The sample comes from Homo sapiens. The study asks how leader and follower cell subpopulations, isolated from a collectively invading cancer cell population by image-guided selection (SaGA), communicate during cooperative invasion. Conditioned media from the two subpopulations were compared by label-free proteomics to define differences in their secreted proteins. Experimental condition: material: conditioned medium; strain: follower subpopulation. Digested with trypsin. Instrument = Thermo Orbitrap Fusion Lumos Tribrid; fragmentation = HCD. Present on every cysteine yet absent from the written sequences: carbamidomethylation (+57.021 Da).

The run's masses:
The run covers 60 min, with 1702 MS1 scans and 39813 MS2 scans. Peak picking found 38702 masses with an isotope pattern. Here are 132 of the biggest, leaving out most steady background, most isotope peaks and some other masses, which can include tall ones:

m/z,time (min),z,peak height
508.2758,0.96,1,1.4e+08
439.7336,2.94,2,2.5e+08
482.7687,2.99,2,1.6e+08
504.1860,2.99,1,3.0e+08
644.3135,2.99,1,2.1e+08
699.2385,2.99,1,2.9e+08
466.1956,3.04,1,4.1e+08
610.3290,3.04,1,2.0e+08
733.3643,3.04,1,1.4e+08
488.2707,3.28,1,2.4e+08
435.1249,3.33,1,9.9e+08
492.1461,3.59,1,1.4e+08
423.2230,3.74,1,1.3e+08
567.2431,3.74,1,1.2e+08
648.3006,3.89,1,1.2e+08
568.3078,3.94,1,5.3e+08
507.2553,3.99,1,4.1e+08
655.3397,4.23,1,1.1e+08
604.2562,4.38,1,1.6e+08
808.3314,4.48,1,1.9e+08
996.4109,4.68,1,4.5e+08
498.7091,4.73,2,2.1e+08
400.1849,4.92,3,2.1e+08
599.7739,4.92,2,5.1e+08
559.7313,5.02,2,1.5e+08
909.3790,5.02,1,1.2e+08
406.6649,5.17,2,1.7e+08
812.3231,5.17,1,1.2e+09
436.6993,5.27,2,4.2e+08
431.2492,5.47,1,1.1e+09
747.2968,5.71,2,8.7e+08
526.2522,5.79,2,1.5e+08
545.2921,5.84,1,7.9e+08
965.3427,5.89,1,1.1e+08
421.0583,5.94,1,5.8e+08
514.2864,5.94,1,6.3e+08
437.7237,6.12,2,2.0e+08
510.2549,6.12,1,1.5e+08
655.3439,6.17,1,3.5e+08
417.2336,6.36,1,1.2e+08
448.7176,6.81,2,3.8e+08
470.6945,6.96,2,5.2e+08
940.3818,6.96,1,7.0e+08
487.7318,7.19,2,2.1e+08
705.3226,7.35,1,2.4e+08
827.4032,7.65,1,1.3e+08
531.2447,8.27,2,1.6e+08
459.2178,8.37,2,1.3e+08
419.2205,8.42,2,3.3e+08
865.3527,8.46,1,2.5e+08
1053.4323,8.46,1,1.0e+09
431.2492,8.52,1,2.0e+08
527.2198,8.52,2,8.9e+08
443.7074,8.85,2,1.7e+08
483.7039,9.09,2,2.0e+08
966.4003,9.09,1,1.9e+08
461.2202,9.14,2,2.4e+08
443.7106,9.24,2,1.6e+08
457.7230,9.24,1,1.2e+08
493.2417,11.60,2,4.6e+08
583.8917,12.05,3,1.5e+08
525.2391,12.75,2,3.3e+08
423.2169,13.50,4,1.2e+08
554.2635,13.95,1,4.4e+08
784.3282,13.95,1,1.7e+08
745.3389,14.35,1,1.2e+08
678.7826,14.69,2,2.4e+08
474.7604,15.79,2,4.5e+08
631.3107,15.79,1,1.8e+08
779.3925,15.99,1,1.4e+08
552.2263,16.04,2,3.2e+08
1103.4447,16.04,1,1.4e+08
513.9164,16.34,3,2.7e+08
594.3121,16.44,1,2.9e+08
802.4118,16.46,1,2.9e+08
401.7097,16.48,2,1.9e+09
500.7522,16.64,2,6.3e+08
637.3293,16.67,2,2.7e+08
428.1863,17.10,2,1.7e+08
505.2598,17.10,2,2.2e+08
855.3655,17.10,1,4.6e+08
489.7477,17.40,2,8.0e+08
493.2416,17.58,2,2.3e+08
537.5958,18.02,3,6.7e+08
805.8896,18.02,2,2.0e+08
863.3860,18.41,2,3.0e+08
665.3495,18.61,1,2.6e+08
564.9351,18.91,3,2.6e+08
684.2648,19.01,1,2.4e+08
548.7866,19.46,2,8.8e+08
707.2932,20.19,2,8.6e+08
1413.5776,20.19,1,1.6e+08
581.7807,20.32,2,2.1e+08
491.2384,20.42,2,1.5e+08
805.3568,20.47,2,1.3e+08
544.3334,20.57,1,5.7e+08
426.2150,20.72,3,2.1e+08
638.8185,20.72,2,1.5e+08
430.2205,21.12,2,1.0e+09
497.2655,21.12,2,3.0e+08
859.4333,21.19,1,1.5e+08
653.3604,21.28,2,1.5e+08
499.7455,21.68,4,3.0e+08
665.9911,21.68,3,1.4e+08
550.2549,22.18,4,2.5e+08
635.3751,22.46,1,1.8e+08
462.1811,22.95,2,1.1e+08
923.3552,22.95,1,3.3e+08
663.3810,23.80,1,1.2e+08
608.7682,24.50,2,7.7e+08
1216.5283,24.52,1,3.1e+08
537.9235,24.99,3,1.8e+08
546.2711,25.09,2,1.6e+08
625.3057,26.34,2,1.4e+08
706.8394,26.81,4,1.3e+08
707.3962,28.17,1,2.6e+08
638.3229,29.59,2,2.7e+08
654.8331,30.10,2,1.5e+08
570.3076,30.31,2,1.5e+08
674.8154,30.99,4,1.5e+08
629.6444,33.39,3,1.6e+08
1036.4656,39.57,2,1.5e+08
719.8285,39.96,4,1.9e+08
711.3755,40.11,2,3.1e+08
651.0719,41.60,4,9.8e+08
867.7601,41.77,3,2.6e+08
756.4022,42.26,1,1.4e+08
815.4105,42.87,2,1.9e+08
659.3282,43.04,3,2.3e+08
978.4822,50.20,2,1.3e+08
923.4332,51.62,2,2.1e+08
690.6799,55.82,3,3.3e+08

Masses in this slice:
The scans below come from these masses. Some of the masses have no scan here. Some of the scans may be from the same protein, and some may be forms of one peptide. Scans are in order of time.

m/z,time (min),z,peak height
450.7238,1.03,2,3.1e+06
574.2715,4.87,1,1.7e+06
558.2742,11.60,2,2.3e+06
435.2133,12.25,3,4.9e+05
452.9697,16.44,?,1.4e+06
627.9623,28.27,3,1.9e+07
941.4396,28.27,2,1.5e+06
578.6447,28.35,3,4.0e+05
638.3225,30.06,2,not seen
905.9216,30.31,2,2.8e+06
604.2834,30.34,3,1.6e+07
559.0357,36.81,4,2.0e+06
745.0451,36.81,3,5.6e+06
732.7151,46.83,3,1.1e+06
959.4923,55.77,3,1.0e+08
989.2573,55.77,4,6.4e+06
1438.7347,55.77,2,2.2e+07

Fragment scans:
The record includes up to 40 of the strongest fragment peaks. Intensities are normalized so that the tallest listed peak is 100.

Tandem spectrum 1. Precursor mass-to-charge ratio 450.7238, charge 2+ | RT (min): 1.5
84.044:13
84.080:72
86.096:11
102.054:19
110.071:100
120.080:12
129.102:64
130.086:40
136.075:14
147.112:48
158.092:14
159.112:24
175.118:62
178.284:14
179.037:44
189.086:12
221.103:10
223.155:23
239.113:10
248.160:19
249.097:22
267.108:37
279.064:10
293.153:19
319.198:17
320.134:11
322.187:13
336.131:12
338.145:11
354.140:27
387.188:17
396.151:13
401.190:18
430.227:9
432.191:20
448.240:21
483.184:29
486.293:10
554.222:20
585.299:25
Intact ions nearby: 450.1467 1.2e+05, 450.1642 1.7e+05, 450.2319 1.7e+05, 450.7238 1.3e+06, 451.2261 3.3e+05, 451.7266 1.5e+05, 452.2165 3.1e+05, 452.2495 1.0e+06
Proposed sequence: VSEHEATK
Match confidence: 0.99
Not ruled out: nothing close
From: Serotransferrin (TF, P02787)
Matched peaks: y1 +K (147.11), y2 +T (248.16), y3 +A (319.20), y4 +E (448.24), y5 +H (585.30), y5++ (293.15), y7++ +SE (401.19), y1-H2O (129.10), y1-NH3 (130.09), y4-H2O (430.23), a2 (159.11), int(HEA-H2O) (320.13), int(SEH-H2O) (336.13), int(HEA) (338.15), int(SEH) (354.14), int(EHE) (396.15), int(SEHE) (483.18), E-H2O immonium (84.04), K-NH3 immonium (84.08), E immonium (102.05), H immonium (110.07)

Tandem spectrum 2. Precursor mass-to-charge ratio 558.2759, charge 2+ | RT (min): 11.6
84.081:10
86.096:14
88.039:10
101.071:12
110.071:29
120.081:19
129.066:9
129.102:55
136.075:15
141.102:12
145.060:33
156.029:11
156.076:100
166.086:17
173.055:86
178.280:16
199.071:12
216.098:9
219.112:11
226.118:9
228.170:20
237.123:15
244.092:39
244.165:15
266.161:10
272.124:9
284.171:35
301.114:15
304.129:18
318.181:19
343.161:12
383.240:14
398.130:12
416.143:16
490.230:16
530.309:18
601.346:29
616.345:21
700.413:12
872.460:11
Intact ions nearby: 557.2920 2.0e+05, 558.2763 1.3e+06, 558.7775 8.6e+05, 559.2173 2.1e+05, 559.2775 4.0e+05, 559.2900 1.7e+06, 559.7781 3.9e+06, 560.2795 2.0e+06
Proposed sequence: DGAGDVAFVKH
Match confidence: 0.99
Not ruled out: nothing close
From: Serotransferrin (TF, P02787)
Matched peaks: y1 +H (156.08), y2 +K (284.17), y3 +V (383.24), y4 +F (530.31), y5 +A (601.35), y6 +V (700.41), y8 +GD (872.46), b2 +DG (173.06), b3 +A (244.09), b4 +G (301.11), b5 +D (416.14), y2-H2O (266.16), b5-H2O (398.13), a1 (88.04), a2 (145.06), a3 (216.10), int(GA-CO) (101.07), int(GA) (129.07), int(AF) (219.11), int(VK) (228.17), int(GDV) (272.12), int(VAF) (318.18), int(AGDV) (343.16), K-NH3 immonium (84.08), H immonium (110.07), F immonium (120.08)

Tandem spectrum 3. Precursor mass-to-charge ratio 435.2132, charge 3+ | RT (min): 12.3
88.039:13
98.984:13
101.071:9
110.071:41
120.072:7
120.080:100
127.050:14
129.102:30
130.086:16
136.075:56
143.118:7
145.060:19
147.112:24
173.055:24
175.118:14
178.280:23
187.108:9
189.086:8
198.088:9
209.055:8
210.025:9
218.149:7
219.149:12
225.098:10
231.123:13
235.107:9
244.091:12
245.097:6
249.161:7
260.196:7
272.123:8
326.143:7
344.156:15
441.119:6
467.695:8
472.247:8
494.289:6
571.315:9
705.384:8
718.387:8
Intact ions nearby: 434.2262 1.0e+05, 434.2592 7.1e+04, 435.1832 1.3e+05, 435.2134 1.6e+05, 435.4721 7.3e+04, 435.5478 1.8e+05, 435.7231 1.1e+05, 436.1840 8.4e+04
Relative to scan 2, the neutral mass is about 188.08 Da heavier. Recurring here: scan 2's b2 and b3. Shifted by that mass: scan 2's y1 to 344.16 (y3 here), y2 to 472.25 (y4 here), y3 to 571.32 (y5 here), y4 to 718.39 (y6 here).
Proposed sequence: DGAGDVAFVKHST
Match confidence: 0.99
Not ruled out: nothing close
From: Serotransferrin (TF, P02787)
Matched peaks: y3 +HST (344.16), y4 +K (472.25), y5 +V (571.32), y6 +F (718.39), b2 +DG (173.06), b3 +A (244.09), y2-H2O (189.09), y3-H2O (326.14), a1 (88.04), a2 (145.06), int(HS) (225.10), int(GDV) (272.12), H immonium (110.07), F immonium (120.08)

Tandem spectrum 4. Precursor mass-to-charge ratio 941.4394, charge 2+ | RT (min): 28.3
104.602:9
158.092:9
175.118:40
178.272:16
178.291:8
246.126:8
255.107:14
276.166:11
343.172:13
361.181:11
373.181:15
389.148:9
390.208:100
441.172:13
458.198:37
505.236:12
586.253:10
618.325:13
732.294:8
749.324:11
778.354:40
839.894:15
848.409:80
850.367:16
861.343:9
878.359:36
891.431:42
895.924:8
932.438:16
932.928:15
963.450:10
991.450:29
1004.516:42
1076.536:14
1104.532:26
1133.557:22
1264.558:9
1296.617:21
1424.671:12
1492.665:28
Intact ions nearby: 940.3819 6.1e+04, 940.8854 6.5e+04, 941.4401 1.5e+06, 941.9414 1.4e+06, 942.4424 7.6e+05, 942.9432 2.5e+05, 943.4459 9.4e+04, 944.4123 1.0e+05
Proposed sequence: ADRDQYELLCLDNTR
Match confidence: 0.99
Not ruled out: nothing close
From: Serotransferrin (TF, P02787)
Matched peaks: y1 +R (175.12), y2 +T (276.17), y3 +N (390.21), y4 +D (505.24), y5 +L (618.33), y6 +C (778.35), y7 +L (891.43), y8 +L (1004.52), y9 +E (1133.56), y10 +Y (1296.62), y11 +Q (1424.67), y13++ +RD (848.41), b3 +ADR (343.17), b4 +D (458.20), b5 +Q (586.25), b6 +Y (749.32), b7 +E (878.36), b8 +L (991.45), b9 +L (1104.53), b10 +C (1264.56), b12 +LD (1492.67), y1-NH3 (158.09), y3-NH3 (373.18), y13-NH3++ (839.89), b4-NH3 (441.17), b6-NH3 (732.29), b7-NH3 (861.34), a7 (850.37), a8 (963.45), a9 (1076.54), precursor-H2O++ (932.44), precursor-NH3++ (932.93), int(CLD) (389.15)

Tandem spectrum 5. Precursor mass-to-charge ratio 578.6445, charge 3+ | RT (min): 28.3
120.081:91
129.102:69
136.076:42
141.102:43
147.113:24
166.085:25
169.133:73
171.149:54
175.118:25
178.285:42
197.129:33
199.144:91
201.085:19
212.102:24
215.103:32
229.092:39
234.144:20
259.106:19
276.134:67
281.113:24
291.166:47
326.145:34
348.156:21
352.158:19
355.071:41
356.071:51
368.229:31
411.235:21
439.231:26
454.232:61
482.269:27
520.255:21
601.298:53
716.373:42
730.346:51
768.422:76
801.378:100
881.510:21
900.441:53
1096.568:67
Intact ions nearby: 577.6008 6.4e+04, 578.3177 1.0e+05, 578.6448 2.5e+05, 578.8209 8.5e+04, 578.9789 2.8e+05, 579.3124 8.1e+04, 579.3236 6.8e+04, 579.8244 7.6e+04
Proposed sequence: APNNLKPVVAEFYGSK
Match confidence: 0.99
Not ruled out: nothing close
From: Serotransferrin (TF, P02787)
Matched peaks: y1 +K (147.11), y2 +S (234.14), y3 +G (291.17), y4 +Y (454.23), y5 +F (601.30), y6 +E (730.35), y7 +A (801.38), y8 +V (900.44), y10 +PV (1096.57), y1-H2O (129.10), a2 (141.10), int(PNN) (326.15), int(AEF) (348.16), int(PNNL) (439.23), F immonium (120.08), Y immonium (136.08)

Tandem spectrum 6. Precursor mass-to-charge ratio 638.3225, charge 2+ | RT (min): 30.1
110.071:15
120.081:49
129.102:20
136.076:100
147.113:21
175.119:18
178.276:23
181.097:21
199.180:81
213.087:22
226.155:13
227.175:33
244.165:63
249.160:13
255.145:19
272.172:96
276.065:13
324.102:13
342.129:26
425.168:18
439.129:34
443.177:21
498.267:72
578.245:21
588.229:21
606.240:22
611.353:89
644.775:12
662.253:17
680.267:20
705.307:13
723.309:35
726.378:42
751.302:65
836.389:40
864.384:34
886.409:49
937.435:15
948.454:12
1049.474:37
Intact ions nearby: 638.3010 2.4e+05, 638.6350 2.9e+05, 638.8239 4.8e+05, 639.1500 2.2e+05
Proposed sequence: LLYCDLPEPR
Match confidence: 0.99
Not ruled out: nothing close
From: Serotransferrin (TF, P02787)
Matched peaks: y1 +R (175.12), y2 +P (272.17), y4 +PE (498.27), y5 +L (611.35), y6 +D (726.38), y7 +C (886.41), y8 +Y (1049.47), b2 +LL (227.18), y2-NH3 (255.15), a2 (199.18), int(CD) (276.07), int(YC) (324.10), int(YCD) (439.13), Y immonium (136.08)

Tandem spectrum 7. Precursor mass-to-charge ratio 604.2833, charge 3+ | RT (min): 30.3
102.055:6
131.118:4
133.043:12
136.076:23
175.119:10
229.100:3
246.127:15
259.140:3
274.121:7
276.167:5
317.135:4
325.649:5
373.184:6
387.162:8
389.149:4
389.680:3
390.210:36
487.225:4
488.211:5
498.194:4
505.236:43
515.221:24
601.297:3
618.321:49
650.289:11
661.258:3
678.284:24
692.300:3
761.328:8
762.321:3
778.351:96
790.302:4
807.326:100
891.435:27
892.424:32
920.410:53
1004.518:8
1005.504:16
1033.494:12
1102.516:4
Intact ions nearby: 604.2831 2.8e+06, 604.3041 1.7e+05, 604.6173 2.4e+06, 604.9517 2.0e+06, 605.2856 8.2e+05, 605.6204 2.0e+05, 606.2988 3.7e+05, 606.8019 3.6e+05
Relative to scan 4, this peptide measures about 71.04 Da lighter. The peaks in common include that scan's y1, y2, y3, y4, y5, y6, y7 and y8. Shifted by that mass: that scan's b4 to 387.16 (b3 here), b5 to 515.22 (b4 here), b6 to 678.28 (b5 here), b7 to 807.33 (b6 here), b8 to 920.41 (b7 here).
Proposed sequence: DRDQYELLCLDNTR
Match confidence: 0.99
Not ruled out: nothing close
From: Serotransferrin (TF, P02787)
Matched peaks: y1 +R (175.12), y2 +T (276.17), y3 +N (390.21), y4 +D (505.24), y5 +L (618.32), y6 +C (778.35), y6++ (389.68), y7 +L (891.44), y8 +L (1004.52), b3 +DRD (387.16), b4 +Q (515.22), b5 +Y (678.28), b6 +E (807.33), b7 +L (920.41), b8 +L (1033.49), y2-NH3 (259.14), y3-NH3 (373.18), y4-H2O (487.23), y4-NH3 (488.21), y5-NH3 (601.30), y6-NH3 (761.33), b4-NH3 (498.19), b5-NH3 (661.26), b6-NH3 (790.30), a5 (650.29), a8 (1005.50), int(LC-CO) (246.13), int(LC) (274.12), int(CLD) (389.15), E immonium (102.06), C(cam) immonium (133.04), Y immonium (136.08)

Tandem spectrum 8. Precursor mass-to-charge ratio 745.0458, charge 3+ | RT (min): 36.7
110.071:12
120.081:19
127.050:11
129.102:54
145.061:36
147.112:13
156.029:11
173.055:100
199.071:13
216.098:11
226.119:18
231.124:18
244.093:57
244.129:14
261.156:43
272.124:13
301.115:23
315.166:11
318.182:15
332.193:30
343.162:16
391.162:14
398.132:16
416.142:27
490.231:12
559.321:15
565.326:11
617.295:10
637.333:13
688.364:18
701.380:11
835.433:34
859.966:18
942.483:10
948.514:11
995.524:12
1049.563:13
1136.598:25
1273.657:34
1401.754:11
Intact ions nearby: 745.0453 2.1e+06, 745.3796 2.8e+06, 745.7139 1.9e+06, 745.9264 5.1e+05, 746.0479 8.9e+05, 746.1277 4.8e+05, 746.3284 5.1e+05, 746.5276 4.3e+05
Compared with scan 3, this peptide measures about 929.50 Da heavier. The peaks in common include that scan's b2 and b3. Shifted by that mass: scan 3's y3 to 1273.66 (y11 here), y4 to 1401.75 (y12 here).
Proposed sequence: DGAGDVAFVKHSTIFENLANK
Match confidence: 0.99
Not ruled out: nothing close
From: Serotransferrin (TF, P02787)
Matched peaks: y1 +K (147.11), y2 +N (261.16), y3 +A (332.19), y5 +NL (559.32), y6 +E (688.36), y7 +F (835.43), y8 +I (948.51), y9 +T (1049.56), y10 +S (1136.60), y11 +H (1273.66), y11++ (637.33), y12 +K (1401.75), y12++ (701.38), y15++ +AFV (859.97), y18++ +GDV (995.52), b2 +DG (173.06), b3 +A (244.09), b4 +G (301.12), b5 +D (416.14), y1-H2O (129.10), y2-NH3 (244.13), y3-NH3 (315.17), b5-H2O (398.13), a2 (145.06), a3 (216.10), int(GDV) (272.12), int(VAF) (318.18), int(AGDV) (343.16), int(FEN) (391.16), H immonium (110.07), F immonium (120.08)

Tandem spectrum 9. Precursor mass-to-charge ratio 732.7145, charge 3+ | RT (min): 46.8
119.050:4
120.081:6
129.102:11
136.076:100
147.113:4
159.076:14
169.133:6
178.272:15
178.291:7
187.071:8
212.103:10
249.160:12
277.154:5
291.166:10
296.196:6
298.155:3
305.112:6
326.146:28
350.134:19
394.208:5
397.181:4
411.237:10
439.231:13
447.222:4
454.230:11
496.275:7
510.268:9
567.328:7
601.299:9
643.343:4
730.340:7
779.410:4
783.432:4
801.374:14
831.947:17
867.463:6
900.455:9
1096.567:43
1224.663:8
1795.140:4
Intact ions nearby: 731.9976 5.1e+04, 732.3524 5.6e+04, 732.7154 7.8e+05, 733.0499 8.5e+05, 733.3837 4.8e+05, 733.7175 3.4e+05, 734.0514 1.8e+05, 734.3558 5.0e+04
Against scan 5, the neutral mass is about 462.21 Da heavier. Shared peaks include that scan's y1, y3, y4, y5, y6, y7 and y10.
Proposed sequence: DAYLAPNNLKPVVAEFYGSK
Match confidence: 0.99
Not ruled out: nothing close
From: Serotransferrin (TF, P02787)
Matched peaks: y1 +K (147.11), y3 +GS (291.17), y4 +Y (454.23), y5 +F (601.30), y6 +E (730.34), y7 +A (801.37), y10 +PVV (1096.57), y11 +K (1224.66), y15++ (831.95), y16++ +A (867.46), b2 +DA (187.07), b3 +Y (350.13), y1-H2O (129.10), a2 (159.08), int(PN) (212.10), int(YL-CO) (249.16), int(YL) (277.15), int(PVV) (296.20), int(PNN) (326.15), int(APNN) (397.18), int(PNNL) (439.23), int(VAEF) (447.22), int(PVVAE) (496.28), int(PNNLK) (567.33), int(PVVAEF) (643.34), F immonium (120.08), Y immonium (136.08)

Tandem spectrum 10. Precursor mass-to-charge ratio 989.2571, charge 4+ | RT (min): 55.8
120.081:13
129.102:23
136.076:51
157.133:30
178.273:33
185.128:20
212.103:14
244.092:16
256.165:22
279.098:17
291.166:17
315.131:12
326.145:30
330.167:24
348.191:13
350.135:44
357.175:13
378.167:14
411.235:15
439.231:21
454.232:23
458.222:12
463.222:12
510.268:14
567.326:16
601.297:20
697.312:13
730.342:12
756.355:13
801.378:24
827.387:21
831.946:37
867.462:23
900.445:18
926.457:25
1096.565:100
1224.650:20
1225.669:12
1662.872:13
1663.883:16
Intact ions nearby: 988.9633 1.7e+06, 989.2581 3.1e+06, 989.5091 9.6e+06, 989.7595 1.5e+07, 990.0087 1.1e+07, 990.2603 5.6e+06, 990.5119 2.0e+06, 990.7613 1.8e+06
Relative to scan 9, this peptide measures about 1757.88 Da heavier. The peaks in common include that scan's y4, y5, y6, y7, y10, y11, y15++ and y16++.
Proposed sequence: AIAANEADAVTLDAGLVYDAYLAPNNLKPVVAEFYGSK
Match confidence: 0.90
Not ruled out: nothing close
From: Serotransferrin (TF, P02787)
Matched peaks: y3 +GSK (291.17), y4 +Y (454.23), y5 +F (601.30), y6 +E (730.34), y7 +A (801.38), y8 +V (900.45), y10 +PV (1096.57), y11 +K (1224.65), y15 (1662.87), y15++ (831.95), y16++ +A (867.46), b2 +AI (185.13), b3 +A (256.17), b8 (756.36), b9 +A (827.39), b10 +V (926.46), y1-H2O (129.10), a2 (157.13), int(PN) (212.10), int(NE) (244.09), int(YD) (279.10), int(ANE) (315.13), int(PNN) (326.15), int(TLD) (330.17), int(AYL) (348.19), int(YDA) (350.14), int(ADAV) (357.18), int(VYD) (378.17), int(PNNL) (439.23), int(DAYL) (463.22), int(PNNLK) (567.33), F immonium (120.08), Y immonium (136.08), y15 isotope (1663.88)

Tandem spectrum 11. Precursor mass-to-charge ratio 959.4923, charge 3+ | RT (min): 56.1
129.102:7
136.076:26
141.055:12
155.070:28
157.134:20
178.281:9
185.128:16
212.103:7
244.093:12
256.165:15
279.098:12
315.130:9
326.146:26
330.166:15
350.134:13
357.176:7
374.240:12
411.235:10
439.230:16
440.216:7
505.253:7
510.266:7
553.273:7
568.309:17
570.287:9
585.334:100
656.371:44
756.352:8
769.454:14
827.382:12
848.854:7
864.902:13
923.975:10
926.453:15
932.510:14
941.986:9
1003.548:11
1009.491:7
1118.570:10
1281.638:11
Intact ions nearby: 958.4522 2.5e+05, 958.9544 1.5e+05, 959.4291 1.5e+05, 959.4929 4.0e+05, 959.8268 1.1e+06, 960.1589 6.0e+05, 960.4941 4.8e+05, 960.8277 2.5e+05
Against scan 10, the neutral mass is about 1077.54 Da lighter. Recurring here: scan 10's b2, b3, b8, b9 and b10. Moved by the same mass: scan 10's y15 to 585.33 (y5 here).
Proposed sequence: AIAANEADAVTLDAGLVYDAYLAPNNLK
Match confidence: 0.99
Not ruled out: nothing close
From: Serotransferrin (TF, P02787)
Matched peaks: y3 +NLK (374.24), y5 +PN (585.33), y6 +A (656.37), y7 +L (769.45), y8 +Y (932.51), y9 +A (1003.55), y10 +D (1118.57), y11 +Y (1281.64), b2 +AI (185.13), b3 +A (256.17), b6 +ANE (570.29), b8 +AD (756.35), b9 +A (827.38), b10 +V (926.45), y1-H2O (129.10), y5-NH3 (568.31), b11-H2O (1009.49), a2 (157.13), int(PN) (212.10), int(NE) (244.09), int(YD) (279.10), int(ANE) (315.13), int(PNN) (326.15), int(TLD) (330.17), int(YDA) (350.13), int(ADAV) (357.18), int(PNNL) (439.23), Y immonium (136.08)

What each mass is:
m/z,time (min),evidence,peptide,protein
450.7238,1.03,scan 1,VSEHEATK,TF
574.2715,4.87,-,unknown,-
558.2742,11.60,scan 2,DGAGDVAFVKH,TF
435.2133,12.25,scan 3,DGAGDVAFVKHST,TF
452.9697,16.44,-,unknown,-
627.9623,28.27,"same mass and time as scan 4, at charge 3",ADRDQYELLCLDNTR,TF
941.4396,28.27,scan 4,ADRDQYELLCLDNTR,TF
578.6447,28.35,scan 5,APNNLKPVVAEFYGSK,TF
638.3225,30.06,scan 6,LLYCDLPEPR,TF
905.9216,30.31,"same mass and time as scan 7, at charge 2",DRDQYELLCLDNTR,TF
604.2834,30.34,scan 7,DRDQYELLCLDNTR,TF
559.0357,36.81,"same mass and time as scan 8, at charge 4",DGAGDVAFVKHSTIFENLANK,TF
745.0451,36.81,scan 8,DGAGDVAFVKHSTIFENLANK,TF
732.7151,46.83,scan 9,DAYLAPNNLKPVVAEFYGSK,TF
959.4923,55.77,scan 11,AIAANEADAVTLDAGLVYDAYLAPNNLK,TF
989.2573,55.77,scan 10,AIAANEADAVTLDAGLVYDAYLAPNNLKPVVAEFYGSK,TF
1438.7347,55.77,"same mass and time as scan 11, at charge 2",AIAANEADAVTLDAGLVYDAYLAPNNLK,TF

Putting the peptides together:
- Scans 1, 2, 3, 4, 5, 6, 7, 8, 9, 10 and 11: 11 peptides of Serotransferrin (TF, P02787). These scans cover residues 30-37, 70-107, 153-162 and 216-251 of its 698 residues.